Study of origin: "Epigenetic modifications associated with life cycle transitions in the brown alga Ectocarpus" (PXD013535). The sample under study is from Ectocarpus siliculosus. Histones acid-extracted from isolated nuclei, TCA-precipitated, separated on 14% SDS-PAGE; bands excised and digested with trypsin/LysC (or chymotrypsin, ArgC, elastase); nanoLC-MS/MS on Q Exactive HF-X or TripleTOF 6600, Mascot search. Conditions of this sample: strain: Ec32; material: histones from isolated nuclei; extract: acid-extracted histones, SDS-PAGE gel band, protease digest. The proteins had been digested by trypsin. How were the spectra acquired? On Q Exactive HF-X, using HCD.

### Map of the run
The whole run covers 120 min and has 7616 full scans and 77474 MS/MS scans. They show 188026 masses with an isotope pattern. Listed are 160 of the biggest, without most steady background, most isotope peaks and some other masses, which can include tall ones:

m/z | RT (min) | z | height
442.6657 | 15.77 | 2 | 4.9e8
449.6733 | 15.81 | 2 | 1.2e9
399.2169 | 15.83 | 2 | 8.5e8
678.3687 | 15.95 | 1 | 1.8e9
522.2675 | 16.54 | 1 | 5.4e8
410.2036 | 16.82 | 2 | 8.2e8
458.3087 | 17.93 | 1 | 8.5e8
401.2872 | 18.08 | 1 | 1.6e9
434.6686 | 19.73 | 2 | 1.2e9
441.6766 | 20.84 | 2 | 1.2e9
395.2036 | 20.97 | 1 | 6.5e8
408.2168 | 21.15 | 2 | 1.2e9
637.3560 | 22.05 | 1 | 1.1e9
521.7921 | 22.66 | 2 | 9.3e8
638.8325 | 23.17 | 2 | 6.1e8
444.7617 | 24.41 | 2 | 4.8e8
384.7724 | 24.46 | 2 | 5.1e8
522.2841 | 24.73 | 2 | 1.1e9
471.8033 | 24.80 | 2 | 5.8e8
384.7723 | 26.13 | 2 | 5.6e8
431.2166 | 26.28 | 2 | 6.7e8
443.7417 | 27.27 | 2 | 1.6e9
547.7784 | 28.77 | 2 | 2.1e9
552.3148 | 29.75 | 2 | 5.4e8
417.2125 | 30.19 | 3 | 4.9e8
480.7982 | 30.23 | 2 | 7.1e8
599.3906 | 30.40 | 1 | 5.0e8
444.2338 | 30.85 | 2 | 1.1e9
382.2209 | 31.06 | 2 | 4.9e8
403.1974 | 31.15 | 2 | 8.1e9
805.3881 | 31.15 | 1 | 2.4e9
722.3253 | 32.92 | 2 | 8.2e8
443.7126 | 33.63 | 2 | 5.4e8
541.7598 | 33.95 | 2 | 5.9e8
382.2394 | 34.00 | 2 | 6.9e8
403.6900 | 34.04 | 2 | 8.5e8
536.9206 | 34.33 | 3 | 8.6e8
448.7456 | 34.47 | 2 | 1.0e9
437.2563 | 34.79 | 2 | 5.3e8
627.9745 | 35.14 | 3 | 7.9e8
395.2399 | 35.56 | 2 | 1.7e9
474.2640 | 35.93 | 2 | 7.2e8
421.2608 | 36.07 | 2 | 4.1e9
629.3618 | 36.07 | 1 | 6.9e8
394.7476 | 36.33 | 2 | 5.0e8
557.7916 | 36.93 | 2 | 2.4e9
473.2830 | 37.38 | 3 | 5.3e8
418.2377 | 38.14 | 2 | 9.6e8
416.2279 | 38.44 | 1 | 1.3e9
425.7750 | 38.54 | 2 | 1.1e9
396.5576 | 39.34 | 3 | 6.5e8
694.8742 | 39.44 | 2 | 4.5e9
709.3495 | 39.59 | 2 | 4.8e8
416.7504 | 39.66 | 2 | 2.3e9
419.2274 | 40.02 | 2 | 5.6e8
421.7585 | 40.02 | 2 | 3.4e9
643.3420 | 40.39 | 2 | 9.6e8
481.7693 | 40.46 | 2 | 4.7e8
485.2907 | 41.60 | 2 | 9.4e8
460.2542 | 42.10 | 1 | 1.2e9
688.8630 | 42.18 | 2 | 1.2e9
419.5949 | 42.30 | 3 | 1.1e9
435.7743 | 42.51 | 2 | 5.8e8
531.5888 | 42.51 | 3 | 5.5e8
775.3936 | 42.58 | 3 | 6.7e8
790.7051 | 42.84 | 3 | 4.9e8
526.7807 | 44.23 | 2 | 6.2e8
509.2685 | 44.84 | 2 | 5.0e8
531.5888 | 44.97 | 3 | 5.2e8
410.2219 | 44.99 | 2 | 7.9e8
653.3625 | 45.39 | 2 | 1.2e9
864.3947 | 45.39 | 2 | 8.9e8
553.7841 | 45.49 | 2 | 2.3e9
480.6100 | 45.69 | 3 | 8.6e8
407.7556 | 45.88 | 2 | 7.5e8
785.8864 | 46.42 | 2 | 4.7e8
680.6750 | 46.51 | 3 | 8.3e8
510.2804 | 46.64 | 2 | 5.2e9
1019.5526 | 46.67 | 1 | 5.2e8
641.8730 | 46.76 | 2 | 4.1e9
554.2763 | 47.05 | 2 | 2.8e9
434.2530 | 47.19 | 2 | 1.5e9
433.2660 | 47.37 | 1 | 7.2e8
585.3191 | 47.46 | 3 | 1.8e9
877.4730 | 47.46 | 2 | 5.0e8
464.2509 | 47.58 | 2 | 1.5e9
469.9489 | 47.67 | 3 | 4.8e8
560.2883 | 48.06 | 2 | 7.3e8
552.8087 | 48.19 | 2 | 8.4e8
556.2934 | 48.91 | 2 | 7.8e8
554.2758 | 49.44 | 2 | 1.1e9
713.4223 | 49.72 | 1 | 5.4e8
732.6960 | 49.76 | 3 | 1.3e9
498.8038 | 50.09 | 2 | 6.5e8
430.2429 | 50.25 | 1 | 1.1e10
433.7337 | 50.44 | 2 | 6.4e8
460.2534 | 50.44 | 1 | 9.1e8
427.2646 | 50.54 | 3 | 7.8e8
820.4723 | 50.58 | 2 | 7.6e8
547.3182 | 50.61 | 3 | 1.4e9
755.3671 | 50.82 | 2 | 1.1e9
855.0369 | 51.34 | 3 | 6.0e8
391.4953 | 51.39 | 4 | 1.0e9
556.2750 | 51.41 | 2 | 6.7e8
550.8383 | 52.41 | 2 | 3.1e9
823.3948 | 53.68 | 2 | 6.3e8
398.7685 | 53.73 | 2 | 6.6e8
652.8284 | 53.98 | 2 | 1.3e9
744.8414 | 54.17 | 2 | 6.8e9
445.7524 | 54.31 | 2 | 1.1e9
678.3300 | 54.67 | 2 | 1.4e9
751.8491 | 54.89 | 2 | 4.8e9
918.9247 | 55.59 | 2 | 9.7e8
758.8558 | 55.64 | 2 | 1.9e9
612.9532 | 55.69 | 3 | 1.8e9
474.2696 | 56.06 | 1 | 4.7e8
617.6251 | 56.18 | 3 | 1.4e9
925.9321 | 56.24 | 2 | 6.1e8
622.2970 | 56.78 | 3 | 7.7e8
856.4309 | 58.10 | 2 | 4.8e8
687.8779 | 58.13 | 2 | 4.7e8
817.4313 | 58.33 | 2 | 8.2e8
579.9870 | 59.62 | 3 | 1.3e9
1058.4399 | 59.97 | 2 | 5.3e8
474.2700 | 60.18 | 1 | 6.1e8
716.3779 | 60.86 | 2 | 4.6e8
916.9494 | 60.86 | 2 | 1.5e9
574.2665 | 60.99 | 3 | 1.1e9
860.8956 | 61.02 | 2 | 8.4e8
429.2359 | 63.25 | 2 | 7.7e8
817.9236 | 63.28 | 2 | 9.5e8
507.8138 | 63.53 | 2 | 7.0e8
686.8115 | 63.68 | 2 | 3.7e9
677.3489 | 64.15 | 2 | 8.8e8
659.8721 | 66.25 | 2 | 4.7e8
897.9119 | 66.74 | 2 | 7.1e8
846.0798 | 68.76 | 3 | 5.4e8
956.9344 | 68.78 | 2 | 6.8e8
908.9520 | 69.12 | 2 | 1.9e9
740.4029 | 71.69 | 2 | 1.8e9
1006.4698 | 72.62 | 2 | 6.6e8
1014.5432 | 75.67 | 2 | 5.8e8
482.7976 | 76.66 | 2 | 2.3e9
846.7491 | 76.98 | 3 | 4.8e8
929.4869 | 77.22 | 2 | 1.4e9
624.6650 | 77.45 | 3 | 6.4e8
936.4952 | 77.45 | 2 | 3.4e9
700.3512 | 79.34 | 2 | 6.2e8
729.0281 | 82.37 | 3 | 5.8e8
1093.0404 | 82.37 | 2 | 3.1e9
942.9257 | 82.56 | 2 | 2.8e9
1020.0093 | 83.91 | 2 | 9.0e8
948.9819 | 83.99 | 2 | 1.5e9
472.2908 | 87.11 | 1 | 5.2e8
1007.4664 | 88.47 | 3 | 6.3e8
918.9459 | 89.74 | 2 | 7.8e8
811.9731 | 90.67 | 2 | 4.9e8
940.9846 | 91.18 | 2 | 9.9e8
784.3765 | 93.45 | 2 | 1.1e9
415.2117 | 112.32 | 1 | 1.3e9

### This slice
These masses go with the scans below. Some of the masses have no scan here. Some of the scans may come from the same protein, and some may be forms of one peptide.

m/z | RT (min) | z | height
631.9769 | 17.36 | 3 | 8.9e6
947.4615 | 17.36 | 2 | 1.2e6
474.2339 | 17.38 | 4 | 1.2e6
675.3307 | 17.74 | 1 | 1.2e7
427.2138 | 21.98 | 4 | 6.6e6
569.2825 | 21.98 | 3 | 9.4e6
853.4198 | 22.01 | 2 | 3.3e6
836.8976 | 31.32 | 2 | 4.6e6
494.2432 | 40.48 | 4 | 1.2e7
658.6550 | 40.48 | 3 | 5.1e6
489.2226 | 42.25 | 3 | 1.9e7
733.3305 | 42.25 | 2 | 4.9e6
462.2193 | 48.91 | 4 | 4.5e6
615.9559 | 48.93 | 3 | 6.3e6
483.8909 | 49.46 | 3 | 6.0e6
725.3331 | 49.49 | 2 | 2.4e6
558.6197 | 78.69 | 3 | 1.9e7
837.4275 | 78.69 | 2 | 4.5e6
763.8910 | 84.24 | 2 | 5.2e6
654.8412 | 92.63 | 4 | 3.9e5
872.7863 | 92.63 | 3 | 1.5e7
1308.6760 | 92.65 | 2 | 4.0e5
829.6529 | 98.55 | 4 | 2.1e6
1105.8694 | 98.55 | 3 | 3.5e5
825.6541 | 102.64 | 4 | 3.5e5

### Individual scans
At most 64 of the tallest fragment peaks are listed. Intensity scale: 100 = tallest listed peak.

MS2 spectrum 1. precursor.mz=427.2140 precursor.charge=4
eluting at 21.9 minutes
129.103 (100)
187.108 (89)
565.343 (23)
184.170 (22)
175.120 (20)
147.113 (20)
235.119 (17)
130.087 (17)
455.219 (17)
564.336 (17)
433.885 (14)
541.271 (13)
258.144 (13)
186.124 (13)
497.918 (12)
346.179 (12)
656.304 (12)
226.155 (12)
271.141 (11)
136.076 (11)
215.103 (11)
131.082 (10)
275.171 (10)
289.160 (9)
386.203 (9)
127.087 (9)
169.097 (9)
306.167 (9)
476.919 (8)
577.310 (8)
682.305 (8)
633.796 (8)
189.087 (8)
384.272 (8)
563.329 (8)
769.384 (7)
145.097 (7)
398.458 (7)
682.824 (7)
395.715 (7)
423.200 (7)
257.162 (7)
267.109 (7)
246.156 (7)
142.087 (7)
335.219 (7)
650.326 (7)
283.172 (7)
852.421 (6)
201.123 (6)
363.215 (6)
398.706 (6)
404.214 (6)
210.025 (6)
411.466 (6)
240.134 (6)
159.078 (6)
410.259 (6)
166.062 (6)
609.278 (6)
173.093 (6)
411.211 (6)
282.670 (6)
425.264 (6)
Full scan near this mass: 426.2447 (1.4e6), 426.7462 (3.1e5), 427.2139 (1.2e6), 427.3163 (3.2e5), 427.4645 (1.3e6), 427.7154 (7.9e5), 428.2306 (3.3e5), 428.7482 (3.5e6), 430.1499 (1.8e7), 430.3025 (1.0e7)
Explained peaks:
mz,ion
147.113,y1
275.171,y2
404.214,y3
541.271,y4
271.141,y4^2+
656.304,y5
769.384,y6
633.796,y10^2+
455.219,y11^3+
497.918,y12^3+
398.458,y13^4+
215.103,b2
577.310,b5
289.160,b5^2+
346.179,b6^2+
395.715,b7^2+
129.103,y1-18
130.087,y1-17
257.162,y2-18
258.144,y2-17
386.203,y3-18
852.421,y7-64
187.108,a2
363.215,internal KPH
398.706,y13^4+ isotope
Ranked matches:
1) DVKPHNVM[+15.9949]IDHEQK, firm
Source protein: non-specific serine/threonine protein kinase (Esi_0174_0014, D8LGL7)

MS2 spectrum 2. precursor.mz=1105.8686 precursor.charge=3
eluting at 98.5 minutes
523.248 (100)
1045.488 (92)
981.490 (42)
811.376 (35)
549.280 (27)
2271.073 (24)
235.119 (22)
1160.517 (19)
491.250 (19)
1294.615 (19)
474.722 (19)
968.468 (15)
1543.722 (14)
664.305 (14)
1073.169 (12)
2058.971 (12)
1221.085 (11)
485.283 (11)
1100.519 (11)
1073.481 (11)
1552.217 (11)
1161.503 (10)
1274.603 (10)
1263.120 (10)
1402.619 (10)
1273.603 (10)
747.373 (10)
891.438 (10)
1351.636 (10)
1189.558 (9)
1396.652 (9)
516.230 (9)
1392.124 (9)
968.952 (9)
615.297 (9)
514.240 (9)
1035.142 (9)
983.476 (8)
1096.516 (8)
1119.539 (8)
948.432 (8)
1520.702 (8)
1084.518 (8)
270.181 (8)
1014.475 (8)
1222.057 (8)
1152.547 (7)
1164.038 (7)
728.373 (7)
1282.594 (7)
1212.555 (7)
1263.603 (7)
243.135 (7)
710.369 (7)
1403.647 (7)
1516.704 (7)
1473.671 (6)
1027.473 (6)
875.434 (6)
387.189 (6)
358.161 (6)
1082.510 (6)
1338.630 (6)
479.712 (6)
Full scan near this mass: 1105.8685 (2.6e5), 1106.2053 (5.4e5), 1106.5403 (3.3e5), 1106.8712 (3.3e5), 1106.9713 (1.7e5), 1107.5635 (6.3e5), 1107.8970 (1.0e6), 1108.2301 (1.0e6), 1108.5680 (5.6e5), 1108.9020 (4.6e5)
Explained peaks:
mz,ion
549.280,y5
664.305,y6
811.376,y7
948.432,y8
474.722,y8^2+
1045.488,y9
523.248,y9^2+
1160.517,y10
1273.603,y11
1402.619,y12
968.468,y16^2+
1082.510,y18^2+
1164.038,y19^2+
1221.085,y20^2+
1294.615,y21^2+
1552.217,y26^2+
1035.142,y26^3+
270.181,b3
615.297,b6
728.373,b7
875.434,b8
1152.547,b10
2271.073,b19
485.283,y5-64
747.373,y7-64
981.490,y9-64
1027.473,y9-18
491.250,y9-64^2+
514.240,y9-18^2+
1096.516,y10-64
1212.555,y20-17^2+
1543.722,y26-17^2+
710.369,b7-18
1403.647,b24-18^2+
235.119,internal PH
243.135,internal EL
358.161,internal DEL
387.189,internal LGTD
1274.603,y11 isotope
Ranked matches:
1) VLGTDELFNYLDKYELELDPHFDGIM[+15.9949]GR, firm
Source protein: non-specific serine/threonine protein kinase (Esi_0174_0014, D8LGL7)

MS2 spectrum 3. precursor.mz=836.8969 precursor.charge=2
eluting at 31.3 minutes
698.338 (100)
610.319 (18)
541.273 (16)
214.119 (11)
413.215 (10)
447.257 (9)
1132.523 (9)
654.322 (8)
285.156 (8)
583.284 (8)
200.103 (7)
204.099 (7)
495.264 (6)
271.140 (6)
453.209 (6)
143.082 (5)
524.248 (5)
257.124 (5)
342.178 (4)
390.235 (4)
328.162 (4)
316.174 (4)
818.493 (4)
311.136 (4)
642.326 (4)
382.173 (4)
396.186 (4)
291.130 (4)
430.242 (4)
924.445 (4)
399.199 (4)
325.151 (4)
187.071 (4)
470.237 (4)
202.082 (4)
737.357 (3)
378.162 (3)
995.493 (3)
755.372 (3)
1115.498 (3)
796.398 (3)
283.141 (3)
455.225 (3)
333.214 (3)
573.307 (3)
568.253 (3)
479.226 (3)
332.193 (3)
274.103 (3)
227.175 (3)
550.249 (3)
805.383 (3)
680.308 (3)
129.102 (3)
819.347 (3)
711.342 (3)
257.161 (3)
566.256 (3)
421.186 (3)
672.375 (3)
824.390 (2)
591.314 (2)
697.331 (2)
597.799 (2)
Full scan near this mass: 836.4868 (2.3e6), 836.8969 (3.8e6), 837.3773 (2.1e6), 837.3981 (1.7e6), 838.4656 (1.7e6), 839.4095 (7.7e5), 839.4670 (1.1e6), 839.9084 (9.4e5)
Explained peaks:
mz,ion
204.099,y2
291.130,y3
378.162,y4
550.249,y6
1132.523,y13
143.082,b2
214.119,b3
285.156,b4
413.215,b5
541.273,b6
796.398,b9
995.493,b12
187.071,y2-17
274.103,y3-17
1115.498,y13-17
396.186,b5-17
524.248,b6-17
257.161,a4
200.103,internal AGA
271.140,internal AAQ
328.162,internal AQQ
342.178,internal AAAQ
399.199,internal AAQQ
455.225,internal PSAGAA
Ranked matches:
1) AAAAQQPSAGAAQATSSNA, firm
Source protein: non-specific serine/threonine protein kinase (Esi_0174_0014, D8LGL7)

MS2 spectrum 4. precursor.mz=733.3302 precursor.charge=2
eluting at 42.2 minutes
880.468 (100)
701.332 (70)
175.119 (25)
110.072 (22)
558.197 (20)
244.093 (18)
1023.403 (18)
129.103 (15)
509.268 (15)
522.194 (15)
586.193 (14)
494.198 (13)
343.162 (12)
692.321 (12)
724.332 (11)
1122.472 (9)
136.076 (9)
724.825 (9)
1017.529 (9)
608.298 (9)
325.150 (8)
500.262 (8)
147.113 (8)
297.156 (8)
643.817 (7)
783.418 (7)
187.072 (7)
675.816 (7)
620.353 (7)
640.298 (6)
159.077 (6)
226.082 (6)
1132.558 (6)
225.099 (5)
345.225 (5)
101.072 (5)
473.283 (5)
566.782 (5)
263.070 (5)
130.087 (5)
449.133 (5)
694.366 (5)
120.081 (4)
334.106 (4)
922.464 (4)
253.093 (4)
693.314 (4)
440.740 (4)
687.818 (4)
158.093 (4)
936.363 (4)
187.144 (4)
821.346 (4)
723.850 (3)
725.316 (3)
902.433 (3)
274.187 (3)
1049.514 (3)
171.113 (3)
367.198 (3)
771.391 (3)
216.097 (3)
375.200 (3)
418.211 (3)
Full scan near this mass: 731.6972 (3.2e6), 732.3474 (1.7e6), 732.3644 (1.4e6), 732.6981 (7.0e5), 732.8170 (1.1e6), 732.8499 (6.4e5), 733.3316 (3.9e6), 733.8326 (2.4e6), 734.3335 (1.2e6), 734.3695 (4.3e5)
Explained peaks:
mz,ion
175.119,y1
274.187,y2
345.225,y3
473.283,y4
620.353,y5
783.418,y6
880.468,y7
440.740,y7^2+
1017.529,y8
509.268,y8^2+
1132.558,y9
566.782,y9^2+
640.298,y10^2+
675.816,y11^2+
187.072,b2
334.106,b3
449.133,b4
586.193,b5
158.093,y1-17
608.298,y10-64^2+
643.817,y11-64^2+
522.194,b5-64
159.077,a2
558.197,a5
701.332,prec-64^2+
724.332,prec-18^2+
724.825,prec-17^2+
171.113,internal AV
225.099,internal DH-28
253.093,internal DH
263.070,internal M[+15.9949]D
101.072,Q immonium
110.072,H immonium
120.081,F immonium
136.076,Y immonium
Ranked matches:
1) DAM[+15.9949]DHPYFQAVR, firm
Source protein: non-specific serine/threonine protein kinase (Esi_0174_0014, D8LGL7)

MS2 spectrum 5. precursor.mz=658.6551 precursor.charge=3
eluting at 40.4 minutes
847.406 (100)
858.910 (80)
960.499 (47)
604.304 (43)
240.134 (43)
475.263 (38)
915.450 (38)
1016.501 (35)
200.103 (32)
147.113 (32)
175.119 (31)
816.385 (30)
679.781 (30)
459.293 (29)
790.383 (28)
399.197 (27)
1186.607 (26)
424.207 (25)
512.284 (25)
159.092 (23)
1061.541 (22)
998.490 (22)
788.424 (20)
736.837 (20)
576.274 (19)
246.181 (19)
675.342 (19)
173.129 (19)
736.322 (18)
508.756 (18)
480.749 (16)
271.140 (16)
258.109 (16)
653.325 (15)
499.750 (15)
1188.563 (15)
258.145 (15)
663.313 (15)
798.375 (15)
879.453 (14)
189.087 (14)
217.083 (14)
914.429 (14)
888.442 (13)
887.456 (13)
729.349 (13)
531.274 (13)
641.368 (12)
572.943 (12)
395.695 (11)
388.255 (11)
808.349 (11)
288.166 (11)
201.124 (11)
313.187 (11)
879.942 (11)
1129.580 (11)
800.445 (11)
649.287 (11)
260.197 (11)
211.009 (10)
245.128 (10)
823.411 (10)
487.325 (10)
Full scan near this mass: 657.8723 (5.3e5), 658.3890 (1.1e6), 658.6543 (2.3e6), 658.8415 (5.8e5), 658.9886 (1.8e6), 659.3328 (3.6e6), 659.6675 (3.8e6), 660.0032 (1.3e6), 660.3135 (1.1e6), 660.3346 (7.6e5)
Explained peaks:
mz,ion
147.113,y1
246.181,y2
487.325,y4
879.453,y7
1188.563,y10
663.313,y11^2+
858.910,y14^2+
572.943,y14^3+
258.145,b2
808.349,b13^2+
914.429,b15^2+
240.134,b2-18
Ranked matches:
1) KEPFFHGHDNYDQLVK, firm
Source protein: non-specific serine/threonine protein kinase (Esi_0174_0014, D8LGL7)
Probable second peptide in the scan: SINREESVTLGWEGKDR [z=3] - y1 175.119, b2 201.124, y4 475.263, y5 604.304, b6 729.349, y6 790.383, b7 816.385, y7 847.406, b8 915.450, b9 1016.501, y9 1061.541, b10 1129.580, b11 1186.607

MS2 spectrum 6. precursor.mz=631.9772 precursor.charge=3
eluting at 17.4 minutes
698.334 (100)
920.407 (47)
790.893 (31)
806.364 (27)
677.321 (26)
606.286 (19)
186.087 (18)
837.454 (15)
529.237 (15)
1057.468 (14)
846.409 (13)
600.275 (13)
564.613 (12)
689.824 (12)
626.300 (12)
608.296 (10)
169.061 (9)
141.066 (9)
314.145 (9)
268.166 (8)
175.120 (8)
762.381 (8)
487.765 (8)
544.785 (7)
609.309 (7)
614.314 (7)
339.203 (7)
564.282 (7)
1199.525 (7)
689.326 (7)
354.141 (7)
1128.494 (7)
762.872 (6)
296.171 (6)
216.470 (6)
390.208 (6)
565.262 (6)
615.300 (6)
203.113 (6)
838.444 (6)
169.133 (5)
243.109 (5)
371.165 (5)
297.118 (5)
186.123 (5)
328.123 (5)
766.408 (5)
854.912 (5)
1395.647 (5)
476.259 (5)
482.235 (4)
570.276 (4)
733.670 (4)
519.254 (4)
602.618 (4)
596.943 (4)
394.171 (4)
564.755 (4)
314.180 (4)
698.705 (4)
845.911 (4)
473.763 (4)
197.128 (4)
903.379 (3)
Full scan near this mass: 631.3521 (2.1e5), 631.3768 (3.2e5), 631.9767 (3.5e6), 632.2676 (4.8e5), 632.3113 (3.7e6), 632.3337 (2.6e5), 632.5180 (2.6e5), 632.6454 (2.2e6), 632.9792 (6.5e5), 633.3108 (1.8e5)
Explained peaks:
mz,ion
175.120,y1
390.208,y3
519.254,y4
606.286,y5
677.321,y6
806.364,y7
920.407,y8
1057.468,y9
529.237,y9^2+
1128.494,y10
564.755,y10^2+
1199.525,y11
600.275,y11^2+
1395.647,y13
698.334,y13^2+
762.381,y14^2+
790.893,y15^2+
854.912,y16^2+
608.296,y17^3+
186.087,b2
314.145,b3
371.165,b4
766.408,b8
837.454,b9
487.765,b10^2+
544.785,b11^2+
609.309,b12^2+
903.379,y8-17
689.326,y13-18^2+
689.824,y13-17^2+
845.911,y16-18^2+
846.409,y16-17^2+
169.061,b2-17
297.118,b3-17
354.141,b4-17
482.235,b5-17
626.300,prec-17^3+
169.133,internal PV-28
186.123,internal GK
197.128,internal PV
243.109,internal NQ
268.166,internal PVA
314.180,internal QGK
339.203,internal PVAA
476.259,internal PVAAH
Ranked matches:
1) ANQGKPVAAHNEASEQSR, firm
Source protein: non-specific serine/threonine protein kinase (Esi_0174_0014, D8LGL7)

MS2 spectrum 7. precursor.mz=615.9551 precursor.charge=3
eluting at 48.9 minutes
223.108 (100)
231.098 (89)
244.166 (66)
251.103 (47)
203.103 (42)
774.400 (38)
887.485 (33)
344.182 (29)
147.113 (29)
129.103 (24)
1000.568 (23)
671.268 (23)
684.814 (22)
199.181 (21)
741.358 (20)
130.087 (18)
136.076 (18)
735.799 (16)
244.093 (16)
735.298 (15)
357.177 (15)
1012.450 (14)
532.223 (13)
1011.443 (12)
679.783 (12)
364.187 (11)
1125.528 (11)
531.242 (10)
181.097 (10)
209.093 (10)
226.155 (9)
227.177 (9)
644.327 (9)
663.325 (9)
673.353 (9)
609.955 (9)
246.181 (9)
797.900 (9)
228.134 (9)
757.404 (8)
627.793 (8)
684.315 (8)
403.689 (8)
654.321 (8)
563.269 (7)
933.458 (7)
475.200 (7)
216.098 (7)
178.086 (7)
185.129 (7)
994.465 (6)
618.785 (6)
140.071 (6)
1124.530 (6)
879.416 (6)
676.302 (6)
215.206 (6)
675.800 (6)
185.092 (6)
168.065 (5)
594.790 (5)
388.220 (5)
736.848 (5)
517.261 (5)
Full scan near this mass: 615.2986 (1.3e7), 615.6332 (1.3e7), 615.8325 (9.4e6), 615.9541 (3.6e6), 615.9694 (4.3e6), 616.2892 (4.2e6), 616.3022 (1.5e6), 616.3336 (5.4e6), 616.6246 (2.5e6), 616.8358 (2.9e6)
Compared with scan 5, this peptide measures about 128.10 Da lighter. The peaks in common include scan 5's y1, y2 and y11^2+.
Explained peaks:
mz,ion
147.113,y1
246.181,y2
244.166,y4^2+
994.465,y8
594.790,y10^2+
663.325,y11^2+
736.848,y12^2+
129.103,y1-18
130.087,y1-17
654.321,y11-18^2+
209.093,b2-18
475.200,b8-18^2+
532.223,b9-18^2+
671.268,b11-18^2+
735.298,b12-18^2+
735.799,b12-17^2+
609.955,prec-18^3+
357.177,internal DQL
136.076,Y immonium
Ranked matches:
1) EPFFHGHDNYDQLVK, firm
Source protein: non-specific serine/threonine protein kinase (Esi_0174_0014, D8LGL7)
Probable second peptide in the scan: SYILNELDQNHEGSPK [z=3] - b2 251.103, b3 364.187, y4 388.220, y5 517.261, y9 1011.443, y10 1124.530

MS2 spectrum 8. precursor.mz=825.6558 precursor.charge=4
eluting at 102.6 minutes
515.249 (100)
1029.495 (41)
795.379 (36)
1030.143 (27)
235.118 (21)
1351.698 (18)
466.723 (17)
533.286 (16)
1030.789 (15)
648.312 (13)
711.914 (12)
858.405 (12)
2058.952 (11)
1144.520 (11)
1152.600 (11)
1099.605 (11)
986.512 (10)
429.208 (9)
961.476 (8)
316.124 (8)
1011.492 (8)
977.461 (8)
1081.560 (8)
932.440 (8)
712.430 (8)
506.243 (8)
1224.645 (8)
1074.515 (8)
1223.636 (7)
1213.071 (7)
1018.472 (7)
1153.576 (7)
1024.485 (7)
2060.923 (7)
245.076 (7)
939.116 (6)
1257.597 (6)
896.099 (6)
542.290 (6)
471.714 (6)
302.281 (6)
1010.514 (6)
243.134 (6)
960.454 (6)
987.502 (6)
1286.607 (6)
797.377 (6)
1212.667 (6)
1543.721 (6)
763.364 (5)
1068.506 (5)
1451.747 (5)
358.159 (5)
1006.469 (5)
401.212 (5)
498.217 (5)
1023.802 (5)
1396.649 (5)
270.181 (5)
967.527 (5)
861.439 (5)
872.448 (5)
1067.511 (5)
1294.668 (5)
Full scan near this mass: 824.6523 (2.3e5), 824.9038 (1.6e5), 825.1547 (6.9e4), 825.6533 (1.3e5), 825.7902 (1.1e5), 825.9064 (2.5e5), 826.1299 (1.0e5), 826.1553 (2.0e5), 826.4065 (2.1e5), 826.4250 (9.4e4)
Relative to scan 2, this peptide measures about 15.99 Da lighter. Shared peaks include that scan's b3. Shifted by that mass, divided by the ion's charge: scan 2's y5 to 533.286, y6 to 648.312, y7 to 795.379, y8 to 932.440, y8^2+ to 466.723.
Explained peaks:
mz,ion
533.286,y5
648.312,y6
795.379,y7
932.440,y8
466.723,y8^2+
1029.495,y9
515.249,y9^2+
1144.520,y10
1257.597,y11
1074.515,y18^2+
1213.071,y20^2+
1286.607,y21^2+
1067.511,y27^3+
270.181,b3
1011.492,y9-18
506.243,y9-18^2+
235.118,internal PH
243.134,internal EL
245.076,internal DE
358.159,internal DEL
Ranked matches:
1) VLGTDELFNYLDKYELELDPHFDGIMGR, good
Source protein: non-specific serine/threonine protein kinase (Esi_0174_0014, D8LGL7)

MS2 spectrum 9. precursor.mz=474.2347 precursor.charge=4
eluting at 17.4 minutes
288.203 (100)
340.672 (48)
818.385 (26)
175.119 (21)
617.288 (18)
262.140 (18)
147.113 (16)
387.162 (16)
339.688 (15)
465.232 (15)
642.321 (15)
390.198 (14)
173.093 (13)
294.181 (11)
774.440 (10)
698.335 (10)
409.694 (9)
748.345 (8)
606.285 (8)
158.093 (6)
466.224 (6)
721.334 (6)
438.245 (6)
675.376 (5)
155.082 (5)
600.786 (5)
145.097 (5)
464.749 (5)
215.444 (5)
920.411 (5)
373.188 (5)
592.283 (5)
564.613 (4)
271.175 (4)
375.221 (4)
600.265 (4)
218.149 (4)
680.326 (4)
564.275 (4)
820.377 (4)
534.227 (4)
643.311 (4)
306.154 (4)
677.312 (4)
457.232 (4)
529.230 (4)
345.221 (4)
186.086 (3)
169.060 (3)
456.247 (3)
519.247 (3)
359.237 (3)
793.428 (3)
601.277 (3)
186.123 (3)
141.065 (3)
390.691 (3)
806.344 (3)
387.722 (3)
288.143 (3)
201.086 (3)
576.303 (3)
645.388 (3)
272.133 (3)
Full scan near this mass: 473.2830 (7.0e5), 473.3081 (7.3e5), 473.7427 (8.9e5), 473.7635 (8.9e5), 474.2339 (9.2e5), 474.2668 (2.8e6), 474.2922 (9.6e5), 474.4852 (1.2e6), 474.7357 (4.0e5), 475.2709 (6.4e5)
The same neutral mass as scan 6, in a different charge state and at about the same time. Shared peaks include scan 6's y1, y4, y5, y6, y8, y9^2+, y11^2+ and y13^2+.
Explained peaks:
mz,ion
175.119,y1
519.247,y4
606.285,y5
677.312,y6
920.411,y8
529.230,y9^2+
600.265,y11^2+
698.335,y13^2+
186.086,b2
373.188,y3-17
169.060,b2-17
339.688,b7-17^2+
600.786,b12-17^2+
158.093,a2
Ranked matches:
1) ANQGKPVAAHNEASEQSR, firm
Source protein: non-specific serine/threonine protein kinase (Esi_0174_0014, D8LGL7)

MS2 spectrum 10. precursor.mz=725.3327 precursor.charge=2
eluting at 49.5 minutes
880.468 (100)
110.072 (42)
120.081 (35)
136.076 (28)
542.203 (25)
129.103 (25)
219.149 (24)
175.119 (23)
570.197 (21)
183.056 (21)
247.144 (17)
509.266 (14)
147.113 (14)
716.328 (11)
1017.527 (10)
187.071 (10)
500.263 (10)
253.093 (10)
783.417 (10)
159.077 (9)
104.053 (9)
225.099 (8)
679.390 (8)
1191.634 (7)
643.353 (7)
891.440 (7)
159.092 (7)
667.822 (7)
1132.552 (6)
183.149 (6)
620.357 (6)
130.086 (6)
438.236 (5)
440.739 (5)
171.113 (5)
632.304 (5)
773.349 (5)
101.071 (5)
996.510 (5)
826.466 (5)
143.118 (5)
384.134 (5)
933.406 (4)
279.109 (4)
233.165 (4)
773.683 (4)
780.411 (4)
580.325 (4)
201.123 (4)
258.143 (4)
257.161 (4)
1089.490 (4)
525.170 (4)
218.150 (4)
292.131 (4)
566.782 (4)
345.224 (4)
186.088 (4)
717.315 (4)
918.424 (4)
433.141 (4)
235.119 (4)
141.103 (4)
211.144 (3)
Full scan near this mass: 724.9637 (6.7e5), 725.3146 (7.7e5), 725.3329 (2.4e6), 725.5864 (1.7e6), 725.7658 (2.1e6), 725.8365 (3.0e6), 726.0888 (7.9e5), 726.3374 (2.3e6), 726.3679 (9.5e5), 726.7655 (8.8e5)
Compared with scan 4, this peptide measures about 15.99 Da lighter. Recurring here: scan 4's y5, y6, y7, y7^2+, y8, y8^2+, y9 and y9^2+. Shifted by that mass, divided by the ion's charge: scan 4's b4 to 433.141, b5 to 570.197, y10^2+ to 632.304, y11^2+ to 667.822.
Explained peaks:
mz,ion
175.119,y1
345.224,y3
620.357,y5
783.417,y6
880.468,y7
440.739,y7^2+
1017.527,y8
509.266,y8^2+
1132.552,y9
566.782,y9^2+
632.304,y10^2+
667.822,y11^2+
187.071,b2
433.141,b4
570.197,b5
257.161,y2-17
159.077,a2
542.203,a5
716.328,prec-18^2+
143.118,internal AV-28
171.113,internal AV
225.099,internal DH-28
235.119,internal HP
253.093,internal DH
384.134,internal MDH
101.071,Q immonium
104.053,M immonium
110.072,H immonium
120.081,F immonium
136.076,Y immonium
Ranked matches:
1) DAMDHPYFQAVR, firm
Source protein: non-specific serine/threonine protein kinase (Esi_0174_0014, D8LGL7)

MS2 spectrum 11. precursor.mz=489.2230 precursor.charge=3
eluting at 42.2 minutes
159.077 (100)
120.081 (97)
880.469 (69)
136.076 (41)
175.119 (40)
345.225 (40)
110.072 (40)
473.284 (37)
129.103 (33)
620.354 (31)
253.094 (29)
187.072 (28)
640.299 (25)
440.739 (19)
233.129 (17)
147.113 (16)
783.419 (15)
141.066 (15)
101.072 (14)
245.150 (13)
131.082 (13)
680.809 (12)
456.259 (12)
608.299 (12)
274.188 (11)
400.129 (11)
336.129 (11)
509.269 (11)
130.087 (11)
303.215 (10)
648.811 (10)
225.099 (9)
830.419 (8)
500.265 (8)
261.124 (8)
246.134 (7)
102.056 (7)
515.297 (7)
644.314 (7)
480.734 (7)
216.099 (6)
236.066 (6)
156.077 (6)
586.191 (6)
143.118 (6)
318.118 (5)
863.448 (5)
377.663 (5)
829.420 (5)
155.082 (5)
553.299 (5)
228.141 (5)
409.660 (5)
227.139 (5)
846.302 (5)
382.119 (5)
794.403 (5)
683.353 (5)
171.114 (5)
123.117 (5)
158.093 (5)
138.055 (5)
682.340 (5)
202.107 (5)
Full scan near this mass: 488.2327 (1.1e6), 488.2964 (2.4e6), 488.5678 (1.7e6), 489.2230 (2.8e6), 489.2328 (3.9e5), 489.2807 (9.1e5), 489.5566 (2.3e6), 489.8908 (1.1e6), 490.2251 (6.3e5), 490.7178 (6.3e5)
The same neutral mass as scan 4, in a different charge state and at about the same time. Shared peaks include scan 4's y3, y4, y5, y6, y7, y7^2+, y8^2+ and y10^2+.
Explained peaks:
mz,ion
175.119,y1
274.188,y2
345.225,y3
473.284,y4
620.354,y5
783.419,y6
880.469,y7
440.739,y7^2+
509.269,y8^2+
640.299,y10^2+
187.072,b2
586.191,b5
158.093,y1-17
456.259,y4-17
863.448,y7-17
608.299,y10-64^2+
159.077,a2
143.118,internal AV-28
171.114,internal AV
225.099,internal DH-28
233.129,internal PY-28
253.094,internal DH
261.124,internal PY
400.129,internal M[+15.9949]DH
101.072,Q immonium
110.072,H immonium
120.081,F immonium
136.076,Y immonium
Ranked matches:
1) DAM[+15.9949]DHPYFQAVR, firm
Source protein: non-specific serine/threonine protein kinase (Esi_0174_0014, D8LGL7)

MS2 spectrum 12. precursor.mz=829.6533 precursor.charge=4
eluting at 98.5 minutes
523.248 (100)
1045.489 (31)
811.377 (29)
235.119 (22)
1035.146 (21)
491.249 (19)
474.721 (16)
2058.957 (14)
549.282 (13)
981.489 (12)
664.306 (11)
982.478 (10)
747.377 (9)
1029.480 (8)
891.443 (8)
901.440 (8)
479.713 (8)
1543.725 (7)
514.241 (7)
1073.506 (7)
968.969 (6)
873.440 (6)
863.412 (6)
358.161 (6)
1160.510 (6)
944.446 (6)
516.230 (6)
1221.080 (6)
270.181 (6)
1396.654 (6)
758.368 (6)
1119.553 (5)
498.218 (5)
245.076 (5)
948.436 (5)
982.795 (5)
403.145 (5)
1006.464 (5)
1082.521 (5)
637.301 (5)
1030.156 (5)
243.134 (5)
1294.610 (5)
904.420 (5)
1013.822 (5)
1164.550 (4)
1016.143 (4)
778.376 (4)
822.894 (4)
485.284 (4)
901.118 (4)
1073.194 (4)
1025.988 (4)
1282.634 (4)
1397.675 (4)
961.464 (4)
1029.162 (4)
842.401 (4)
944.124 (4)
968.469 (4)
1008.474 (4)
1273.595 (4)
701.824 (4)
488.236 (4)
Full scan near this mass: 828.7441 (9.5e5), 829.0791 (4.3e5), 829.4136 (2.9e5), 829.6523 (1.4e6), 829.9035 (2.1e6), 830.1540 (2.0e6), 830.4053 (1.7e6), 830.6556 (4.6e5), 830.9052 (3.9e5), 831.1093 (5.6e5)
Same neutral mass as scan 2, in a different charge state and at about the same time. Shared peaks include scan 2's y9^2+, y10, y11, y16^2+, y18^2+, y20^2+, y21^2+ and y26^3+.
Explained peaks:
mz,ion
549.282,y5
664.306,y6
811.377,y7
948.436,y8
474.721,y8^2+
1045.489,y9
523.248,y9^2+
1160.510,y10
1273.595,y11
637.301,y11^2+
701.824,y12^2+
758.368,y13^2+
822.894,y14^2+
904.420,y15^2+
968.469,y16^2+
1025.988,y17^2+
1082.521,y18^2+
1221.080,y20^2+
1294.610,y21^2+
863.412,y21^3+
944.124,y23^3+
1016.143,y25^3+
1035.146,y26^3+
270.181,b3
485.284,y5-64
747.377,y7-64
981.489,y9-64
491.249,y9-64^2+
514.241,y9-18^2+
1073.506,y18-18^2+
1543.725,y26-17^2+
235.119,internal PH
243.134,internal EL
245.076,internal DE
358.161,internal DEL
403.145,internal GTDE
968.969,y16^2+ isotope
Ranked matches:
1) VLGTDELFNYLDKYELELDPHFDGIM[+15.9949]GR, firm
Source protein: non-specific serine/threonine protein kinase (Esi_0174_0014, D8LGL7)

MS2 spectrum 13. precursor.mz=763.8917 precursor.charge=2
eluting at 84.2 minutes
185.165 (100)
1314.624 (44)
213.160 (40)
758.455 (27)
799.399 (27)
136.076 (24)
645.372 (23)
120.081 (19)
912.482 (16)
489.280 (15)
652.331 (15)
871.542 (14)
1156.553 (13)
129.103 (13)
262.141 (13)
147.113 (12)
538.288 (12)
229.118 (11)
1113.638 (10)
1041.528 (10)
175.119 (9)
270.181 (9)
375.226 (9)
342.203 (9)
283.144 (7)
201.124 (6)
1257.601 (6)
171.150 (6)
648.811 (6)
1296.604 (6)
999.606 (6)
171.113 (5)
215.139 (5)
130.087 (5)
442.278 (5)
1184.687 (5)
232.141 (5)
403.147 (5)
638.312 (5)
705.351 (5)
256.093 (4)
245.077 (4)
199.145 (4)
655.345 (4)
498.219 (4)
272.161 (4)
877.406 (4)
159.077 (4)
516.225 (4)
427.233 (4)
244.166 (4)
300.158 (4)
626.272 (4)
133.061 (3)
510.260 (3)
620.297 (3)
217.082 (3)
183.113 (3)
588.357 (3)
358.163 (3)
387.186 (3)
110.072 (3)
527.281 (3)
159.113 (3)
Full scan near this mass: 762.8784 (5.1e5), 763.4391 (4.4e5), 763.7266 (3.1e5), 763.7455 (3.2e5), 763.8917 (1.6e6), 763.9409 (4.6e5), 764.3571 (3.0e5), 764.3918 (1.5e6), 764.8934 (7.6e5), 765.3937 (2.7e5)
Explained peaks:
mz,ion
147.113,y1
262.141,y2
375.226,y3
538.288,y4
652.331,y5
799.399,y6
912.482,y7
1041.528,y8
1156.553,y9
1257.601,y10
1314.624,y11
213.160,b2
270.181,b3
129.103,y1-18
130.087,y1-17
620.297,y10-18^2+
1296.604,y11-18
648.811,y11-18^2+
705.351,y12-18^2+
185.165,a2
159.077,internal GT
171.113,internal LG
201.124,internal LD-28
217.082,internal TD
229.118,internal LD
245.077,internal DE
272.161,internal LGT
358.163,internal DEL
387.186,internal LGTD
403.147,internal GTDE
120.081,F immonium
136.076,Y immonium
Ranked matches:
1) VLGTDELFNYLDK, firm
Source protein: non-specific serine/threonine protein kinase (Esi_0174_0014, D8LGL7)

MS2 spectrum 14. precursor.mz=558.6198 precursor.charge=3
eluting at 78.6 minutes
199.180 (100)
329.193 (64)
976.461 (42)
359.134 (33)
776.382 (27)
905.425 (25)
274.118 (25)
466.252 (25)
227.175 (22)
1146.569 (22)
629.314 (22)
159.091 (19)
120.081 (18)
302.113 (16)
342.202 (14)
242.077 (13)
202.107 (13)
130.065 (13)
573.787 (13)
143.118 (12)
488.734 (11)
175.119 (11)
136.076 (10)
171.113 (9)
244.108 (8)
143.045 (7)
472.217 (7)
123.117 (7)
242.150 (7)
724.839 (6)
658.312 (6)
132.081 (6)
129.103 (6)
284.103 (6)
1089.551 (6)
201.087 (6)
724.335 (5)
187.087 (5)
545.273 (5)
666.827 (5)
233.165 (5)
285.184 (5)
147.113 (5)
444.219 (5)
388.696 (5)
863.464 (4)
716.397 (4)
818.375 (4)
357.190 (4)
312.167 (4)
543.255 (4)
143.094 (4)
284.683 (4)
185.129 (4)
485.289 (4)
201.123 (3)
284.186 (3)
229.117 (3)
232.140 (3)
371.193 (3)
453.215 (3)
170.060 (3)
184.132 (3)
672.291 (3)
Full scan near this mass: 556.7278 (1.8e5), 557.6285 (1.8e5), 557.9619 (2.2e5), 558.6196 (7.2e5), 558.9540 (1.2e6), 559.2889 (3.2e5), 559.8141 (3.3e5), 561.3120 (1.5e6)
Explained peaks:
mz,ion
175.119,y1
232.140,y2
329.193,y3
466.252,y4
629.314,y5
776.382,y6
388.696,y6^2+
905.425,y7
453.215,y7^2+
976.461,y8
488.734,y8^2+
1089.551,y9
545.273,y9^2+
1146.569,y10
573.787,y10^2+
666.827,y11^2+
724.335,y12^2+
227.175,b2
342.202,b3
312.167,y3-17
658.312,y11-17^2+
199.180,a2
143.118,internal GL-28
171.113,internal GL
185.129,internal LA
201.087,internal AE
201.123,internal ID-28
229.117,internal ID
242.150,internal GLA
244.108,internal WG
274.118,internal DW-28
302.113,internal DW
357.190,internal WGL
359.134,internal DWG
371.193,internal GLAE
472.217,internal IDWG
120.081,F immonium
136.076,Y immonium
159.091,W immonium
724.839,y12^2+ isotope
Ranked matches:
1) LIDWGLAEFYHPGR, firm
Source protein: non-specific serine/threonine protein kinase (Esi_0174_0014, D8LGL7)

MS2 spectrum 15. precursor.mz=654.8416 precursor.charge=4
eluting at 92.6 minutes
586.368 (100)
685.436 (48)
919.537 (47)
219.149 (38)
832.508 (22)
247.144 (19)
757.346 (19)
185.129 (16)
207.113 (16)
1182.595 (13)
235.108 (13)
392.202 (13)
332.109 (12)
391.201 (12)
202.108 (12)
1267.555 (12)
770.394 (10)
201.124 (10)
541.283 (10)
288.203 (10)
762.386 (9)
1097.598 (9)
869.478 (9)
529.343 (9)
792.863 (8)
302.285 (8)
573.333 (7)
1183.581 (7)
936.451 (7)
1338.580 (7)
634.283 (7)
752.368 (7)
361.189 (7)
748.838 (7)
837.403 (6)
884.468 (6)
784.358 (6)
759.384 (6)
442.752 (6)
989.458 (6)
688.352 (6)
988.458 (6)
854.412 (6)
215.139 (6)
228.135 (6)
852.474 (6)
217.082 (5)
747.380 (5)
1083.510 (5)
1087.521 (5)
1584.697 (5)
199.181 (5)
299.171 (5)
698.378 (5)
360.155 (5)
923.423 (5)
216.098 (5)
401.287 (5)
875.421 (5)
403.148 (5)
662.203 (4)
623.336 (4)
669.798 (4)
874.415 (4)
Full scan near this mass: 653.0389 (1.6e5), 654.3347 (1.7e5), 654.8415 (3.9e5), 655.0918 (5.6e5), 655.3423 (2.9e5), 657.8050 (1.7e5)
Explained peaks:
mz,ion
288.203,y2
401.287,y3
529.343,y4
586.368,y5
685.436,y6
832.508,y7
919.537,y8
247.144,b2
361.189,b3
1083.510,b9
1182.595,b10
757.346,b13^2+
792.863,b14^2+
748.838,b13-17^2+
784.358,b14-17^2+
219.149,a2
185.129,internal AI
201.124,internal IS
207.113,internal SF-28
216.098,internal NT
217.082,internal SE
235.108,internal SF
299.171,internal GQL
332.109,internal SED
391.201,internal SFVG
403.148,internal SEDA
Ranked matches:
1) FVNTENQHLVSEDAISFVGQLLR, firm
Source protein: non-specific serine/threonine protein kinase (Esi_0174_0014, D8LGL7)

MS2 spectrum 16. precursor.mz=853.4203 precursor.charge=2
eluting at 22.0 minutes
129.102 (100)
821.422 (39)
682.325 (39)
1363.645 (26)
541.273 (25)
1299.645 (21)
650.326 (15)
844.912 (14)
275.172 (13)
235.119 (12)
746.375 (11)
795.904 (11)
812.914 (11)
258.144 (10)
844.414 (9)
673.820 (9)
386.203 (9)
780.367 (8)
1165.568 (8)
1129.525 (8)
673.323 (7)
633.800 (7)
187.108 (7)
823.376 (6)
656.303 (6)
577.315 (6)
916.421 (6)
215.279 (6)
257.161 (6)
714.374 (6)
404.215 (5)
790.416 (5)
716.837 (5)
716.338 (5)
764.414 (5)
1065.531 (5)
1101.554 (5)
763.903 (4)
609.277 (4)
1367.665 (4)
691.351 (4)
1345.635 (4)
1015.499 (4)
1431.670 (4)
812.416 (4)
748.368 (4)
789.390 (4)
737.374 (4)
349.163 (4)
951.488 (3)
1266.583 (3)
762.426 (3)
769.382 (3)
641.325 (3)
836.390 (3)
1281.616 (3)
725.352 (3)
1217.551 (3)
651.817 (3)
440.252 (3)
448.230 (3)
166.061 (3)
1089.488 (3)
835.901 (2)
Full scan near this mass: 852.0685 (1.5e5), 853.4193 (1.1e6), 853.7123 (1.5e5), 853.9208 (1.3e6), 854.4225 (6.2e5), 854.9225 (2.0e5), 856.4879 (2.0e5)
The same neutral mass as scan 1, at another charge and at about the same time. Recurring here: scan 1's b5, y2, y3, y4, y5, y6 and y10^2+.
Explained peaks:
mz,ion
275.172,y2
404.215,y3
541.273,y4
656.303,y5
769.382,y6
916.421,y7
1015.499,y8
1129.525,y9
1266.583,y10
633.800,y10^2+
1363.645,y11
682.325,y11^2+
746.375,y12^2+
795.904,y13^2+
440.252,b4
577.315,b5
691.351,b6
790.416,b7
1165.568,b10
651.817,b11^2+
1431.670,b12
716.338,b12^2+
780.367,b13^2+
129.102,y1-18
257.161,y2-18
258.144,y2-17
386.203,y3-18
951.488,y8-64
1065.531,y9-64
1299.645,y11-64
1345.635,y11-18
650.326,y11-64^2+
673.323,y11-18^2+
673.820,y11-17^2+
714.374,y12-64^2+
737.374,y12-18^2+
763.903,y13-64^2+
1367.665,b12-64
187.108,a2
762.426,a7
821.422,prec-64^2+
844.414,prec-18^2+
844.912,prec-17^2+
235.119,internal PH
349.163,internal PHN
448.230,internal PHNV
716.837,b12^2+ isotope
Ranked matches:
1) DVKPHNVM[+15.9949]IDHEQK, firm
Source protein: non-specific serine/threonine protein kinase (Esi_0174_0014, D8LGL7)

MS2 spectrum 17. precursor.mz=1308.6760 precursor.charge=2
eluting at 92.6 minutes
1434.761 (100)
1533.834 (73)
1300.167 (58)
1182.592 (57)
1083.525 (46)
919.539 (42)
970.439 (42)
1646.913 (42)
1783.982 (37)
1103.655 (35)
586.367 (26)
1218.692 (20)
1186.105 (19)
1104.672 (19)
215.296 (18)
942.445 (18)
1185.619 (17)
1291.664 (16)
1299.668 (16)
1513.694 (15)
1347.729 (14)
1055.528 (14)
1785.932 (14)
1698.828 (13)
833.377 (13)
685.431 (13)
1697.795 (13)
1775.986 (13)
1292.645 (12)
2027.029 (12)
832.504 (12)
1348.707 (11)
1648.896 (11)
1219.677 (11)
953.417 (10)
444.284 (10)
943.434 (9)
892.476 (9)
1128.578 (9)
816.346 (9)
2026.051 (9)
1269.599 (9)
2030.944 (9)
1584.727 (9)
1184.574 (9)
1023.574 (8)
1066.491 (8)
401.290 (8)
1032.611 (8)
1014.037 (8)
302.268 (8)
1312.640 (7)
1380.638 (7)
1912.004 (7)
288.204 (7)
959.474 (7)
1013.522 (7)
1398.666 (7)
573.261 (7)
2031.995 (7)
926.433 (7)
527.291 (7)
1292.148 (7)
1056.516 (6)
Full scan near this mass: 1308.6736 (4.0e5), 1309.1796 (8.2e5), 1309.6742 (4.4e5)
The same neutral mass as scan 15, in a different charge state and at about the same time. The peaks in common include scan 15's b9, b10, y2, y3, y5, y6, y7 and y8.
Explained peaks:
mz,ion
288.204,y2
401.290,y3
586.367,y5
685.431,y6
832.504,y7
919.539,y8
1032.611,y9
1103.655,y10
1218.692,y11
1347.729,y12
1434.761,y13
1533.834,y14
1646.913,y15
1783.982,y16
892.476,y16^2+
1912.004,y17
2026.051,y18
1013.522,y18^2+
1128.578,y20^2+
1185.619,y21^2+
833.377,b7
970.439,b8
1083.525,b9
1182.592,b10
1269.599,b11
1398.666,b12
1513.694,b13
1584.727,b14
1697.795,b15
2030.944,b18
573.261,b5-18
816.346,b7-17
953.417,b8-17
1066.491,b9-17
1380.638,b12-18
942.445,a8
1055.528,a9
1299.668,prec-18^2+
1300.167,prec-17^2+
Ranked matches:
1) FVNTENQHLVSEDAISFVGQLLR, firm
Source protein: non-specific serine/threonine protein kinase (Esi_0174_0014, D8LGL7)

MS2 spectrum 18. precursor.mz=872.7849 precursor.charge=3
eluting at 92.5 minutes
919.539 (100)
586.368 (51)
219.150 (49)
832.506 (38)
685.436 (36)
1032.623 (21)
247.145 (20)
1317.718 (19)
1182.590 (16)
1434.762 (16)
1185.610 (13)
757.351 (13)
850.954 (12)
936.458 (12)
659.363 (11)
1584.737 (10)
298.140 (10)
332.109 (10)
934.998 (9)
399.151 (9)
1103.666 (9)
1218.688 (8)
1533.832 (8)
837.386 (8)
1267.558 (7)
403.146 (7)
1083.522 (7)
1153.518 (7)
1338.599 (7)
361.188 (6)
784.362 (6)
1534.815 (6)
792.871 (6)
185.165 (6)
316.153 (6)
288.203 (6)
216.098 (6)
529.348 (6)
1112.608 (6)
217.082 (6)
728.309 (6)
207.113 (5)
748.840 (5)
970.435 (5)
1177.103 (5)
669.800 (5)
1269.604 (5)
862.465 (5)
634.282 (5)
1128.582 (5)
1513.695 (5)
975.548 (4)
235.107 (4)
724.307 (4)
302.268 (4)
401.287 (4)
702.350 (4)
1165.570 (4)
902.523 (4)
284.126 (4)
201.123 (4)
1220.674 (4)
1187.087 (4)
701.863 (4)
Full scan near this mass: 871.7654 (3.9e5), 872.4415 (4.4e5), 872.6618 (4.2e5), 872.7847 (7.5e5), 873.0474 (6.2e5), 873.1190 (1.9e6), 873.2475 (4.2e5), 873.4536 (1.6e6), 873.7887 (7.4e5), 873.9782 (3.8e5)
The same neutral mass as scan 15, at another charge and at about the same time. Recurring here: scan 15's b14^2+, y2, y3, y4, y5, y6, y7 and y8.
Explained peaks:
mz,ion
288.203,y2
401.287,y3
529.348,y4
586.368,y5
685.436,y6
832.506,y7
919.539,y8
1032.623,y9
1103.666,y10
1218.688,y11
1434.762,y13
1533.832,y14
1128.582,y20^2+
1185.610,y21^2+
247.145,b2
361.188,b3
970.435,b8
1083.522,b9
1182.590,b10
1513.695,b13
757.351,b13^2+
1584.737,b14
792.871,b14^2+
1177.103,y21-17^2+
1165.570,b10-17
748.840,b13-17^2+
784.362,b14-17^2+
219.150,a2
201.123,internal IS
207.113,internal SF-28
216.098,internal NT
217.082,internal SE
235.107,internal SF
298.140,internal VSE-18
316.153,internal VSE
332.109,internal SED
403.146,internal SEDA
Ranked matches:
1) FVNTENQHLVSEDAISFVGQLLR, firm
Source protein: non-specific serine/threonine protein kinase (Esi_0174_0014, D8LGL7)

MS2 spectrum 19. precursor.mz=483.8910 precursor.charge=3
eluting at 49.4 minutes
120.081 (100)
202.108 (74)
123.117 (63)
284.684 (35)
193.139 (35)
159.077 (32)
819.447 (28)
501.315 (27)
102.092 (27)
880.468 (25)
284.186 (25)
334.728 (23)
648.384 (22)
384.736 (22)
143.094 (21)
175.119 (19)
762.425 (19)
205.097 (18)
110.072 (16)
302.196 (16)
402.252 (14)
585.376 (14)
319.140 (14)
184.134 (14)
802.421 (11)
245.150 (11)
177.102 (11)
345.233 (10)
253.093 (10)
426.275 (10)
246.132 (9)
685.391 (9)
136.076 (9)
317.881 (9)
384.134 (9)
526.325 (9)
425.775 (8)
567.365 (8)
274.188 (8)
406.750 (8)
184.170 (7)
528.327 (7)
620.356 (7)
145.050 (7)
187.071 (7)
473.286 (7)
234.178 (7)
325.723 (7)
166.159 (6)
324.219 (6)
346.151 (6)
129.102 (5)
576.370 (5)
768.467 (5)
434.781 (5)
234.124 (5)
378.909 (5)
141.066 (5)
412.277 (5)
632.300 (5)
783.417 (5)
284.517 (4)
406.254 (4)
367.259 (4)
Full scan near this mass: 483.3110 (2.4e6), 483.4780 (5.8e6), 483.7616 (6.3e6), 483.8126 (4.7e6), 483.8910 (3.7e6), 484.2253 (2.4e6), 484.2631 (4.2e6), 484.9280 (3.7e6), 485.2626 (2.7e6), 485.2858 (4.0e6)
The same neutral mass as scan 10, in a different charge state and at about the same time. Recurring here: scan 10's b2, y1, y5, y6, y7 and y10^2+.
Explained peaks:
mz,ion
175.119,y1
274.188,y2
473.286,y4
620.356,y5
783.417,y6
880.468,y7
632.300,y10^2+
187.071,b2
159.077,a2
384.134,internal MDH
110.072,H immonium
120.081,F immonium
136.076,Y immonium
Ranked matches:
1) DAMDHPYFQAVR, firm
Source protein: non-specific serine/threonine protein kinase (Esi_0174_0014, D8LGL7)

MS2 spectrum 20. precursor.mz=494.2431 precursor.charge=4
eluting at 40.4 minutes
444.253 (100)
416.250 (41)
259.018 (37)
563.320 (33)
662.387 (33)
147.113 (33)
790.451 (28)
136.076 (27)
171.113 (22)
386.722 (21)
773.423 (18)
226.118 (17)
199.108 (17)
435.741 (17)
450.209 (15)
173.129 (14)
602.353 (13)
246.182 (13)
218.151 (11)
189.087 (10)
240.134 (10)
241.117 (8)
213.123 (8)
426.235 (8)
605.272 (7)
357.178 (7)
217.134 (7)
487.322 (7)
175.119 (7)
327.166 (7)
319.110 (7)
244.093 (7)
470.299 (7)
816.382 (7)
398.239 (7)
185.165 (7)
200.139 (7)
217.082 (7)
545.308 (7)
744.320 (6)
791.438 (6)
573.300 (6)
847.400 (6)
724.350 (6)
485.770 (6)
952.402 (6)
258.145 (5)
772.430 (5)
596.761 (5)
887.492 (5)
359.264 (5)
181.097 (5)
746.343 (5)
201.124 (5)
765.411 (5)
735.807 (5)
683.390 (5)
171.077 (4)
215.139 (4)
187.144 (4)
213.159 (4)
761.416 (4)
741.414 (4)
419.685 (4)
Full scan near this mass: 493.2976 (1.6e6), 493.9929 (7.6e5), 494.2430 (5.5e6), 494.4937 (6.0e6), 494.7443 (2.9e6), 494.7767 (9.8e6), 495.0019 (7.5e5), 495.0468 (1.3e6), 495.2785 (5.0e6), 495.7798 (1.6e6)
Same neutral mass as scan 5, at another charge and at about the same time. The peaks in common include that scan's b2, y1, y2 and y4.
Explained peaks:
mz,ion
147.113,y1
246.182,y2
359.264,y3
487.322,y4
602.353,y5
765.411,y6
258.145,b2
605.272,b10^2+
744.320,b12^2+
470.299,y4-17
240.134,b2-18
241.117,b2-17
596.761,b10-17^2+
735.807,b12-17^2+
357.178,internal DQL
136.076,Y immonium
Ranked matches:
1) KEPFFHGHDNYDQLVK, good
Source protein: non-specific serine/threonine protein kinase (Esi_0174_0014, D8LGL7)
Probable second peptide in the scan: TPQVFPTAK [z=2] - b2 199.108, y2 218.151, b3 327.166, y4 416.250, b4 426.235, y5 563.320, b5 573.300, y6 662.387, y8 887.492

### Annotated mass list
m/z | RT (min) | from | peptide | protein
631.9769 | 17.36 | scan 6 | ANQGKPVAAHNEASEQSR | non-specific serine/threonine protein kinase (D8LGL7)
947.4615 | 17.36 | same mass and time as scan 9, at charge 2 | ANQGKPVAAHNEASEQSR | non-specific serine/threonine protein kinase (D8LGL7)
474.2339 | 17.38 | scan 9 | ANQGKPVAAHNEASEQSR | non-specific serine/threonine protein kinase (D8LGL7)
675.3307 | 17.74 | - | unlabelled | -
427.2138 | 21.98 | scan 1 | DVKPHNVM[+15.9949]IDHEQK | non-specific serine/threonine protein kinase (D8LGL7)
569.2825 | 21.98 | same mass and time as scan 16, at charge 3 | DVKPHNVM[+15.9949]IDHEQK | non-specific serine/threonine protein kinase (D8LGL7)
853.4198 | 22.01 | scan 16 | DVKPHNVM[+15.9949]IDHEQK | non-specific serine/threonine protein kinase (D8LGL7)
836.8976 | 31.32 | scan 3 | AAAAQQPSAGAAQATSSNA | non-specific serine/threonine protein kinase (D8LGL7)
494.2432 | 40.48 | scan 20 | KEPFFHGHDNYDQLVK | non-specific serine/threonine protein kinase (D8LGL7)
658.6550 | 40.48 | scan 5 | KEPFFHGHDNYDQLVK | non-specific serine/threonine protein kinase (D8LGL7)
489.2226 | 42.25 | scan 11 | DAM[+15.9949]DHPYFQAVR | non-specific serine/threonine protein kinase (D8LGL7)
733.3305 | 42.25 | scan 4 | DAM[+15.9949]DHPYFQAVR | non-specific serine/threonine protein kinase (D8LGL7)
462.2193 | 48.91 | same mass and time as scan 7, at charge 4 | EPFFHGHDNYDQLVK | non-specific serine/threonine protein kinase (D8LGL7)
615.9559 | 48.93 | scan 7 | EPFFHGHDNYDQLVK | non-specific serine/threonine protein kinase (D8LGL7)
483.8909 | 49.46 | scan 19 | DAMDHPYFQAVR | non-specific serine/threonine protein kinase (D8LGL7)
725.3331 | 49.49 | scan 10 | DAMDHPYFQAVR | non-specific serine/threonine protein kinase (D8LGL7)
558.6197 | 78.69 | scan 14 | LIDWGLAEFYHPGR | non-specific serine/threonine protein kinase (D8LGL7)
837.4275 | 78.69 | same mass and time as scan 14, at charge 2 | LIDWGLAEFYHPGR | non-specific serine/threonine protein kinase (D8LGL7)
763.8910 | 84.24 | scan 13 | VLGTDELFNYLDK | non-specific serine/threonine protein kinase (D8LGL7)
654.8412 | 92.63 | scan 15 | FVNTENQHLVSEDAISFVGQLLR | non-specific serine/threonine protein kinase (D8LGL7)
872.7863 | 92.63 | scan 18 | FVNTENQHLVSEDAISFVGQLLR | non-specific serine/threonine protein kinase (D8LGL7)
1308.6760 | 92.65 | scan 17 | FVNTENQHLVSEDAISFVGQLLR | non-specific serine/threonine protein kinase (D8LGL7)
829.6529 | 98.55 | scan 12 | VLGTDELFNYLDKYELELDPHFDGIM[+15.9949]GR | non-specific serine/threonine protein kinase (D8LGL7)
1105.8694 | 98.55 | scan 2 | VLGTDELFNYLDKYELELDPHFDGIM[+15.9949]GR | non-specific serine/threonine protein kinase (D8LGL7)
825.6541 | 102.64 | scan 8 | VLGTDELFNYLDKYELELDPHFDGIMGR | non-specific serine/threonine protein kinase (D8LGL7)

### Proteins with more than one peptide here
- Scans 1, 2, 3, 4, 5, 6, 7, 8, 9, 10, 11, 12, 13, 14, 15, 16, 17, 18, 19 and 20: 10 peptides of non-specific serine/threonine protein kinase (Esi_0174_0014, D8LGL7). These scans cover residues 151-164, 168-181, 224-239, 243-270, 279-301 and 312-360 of its 360 residues.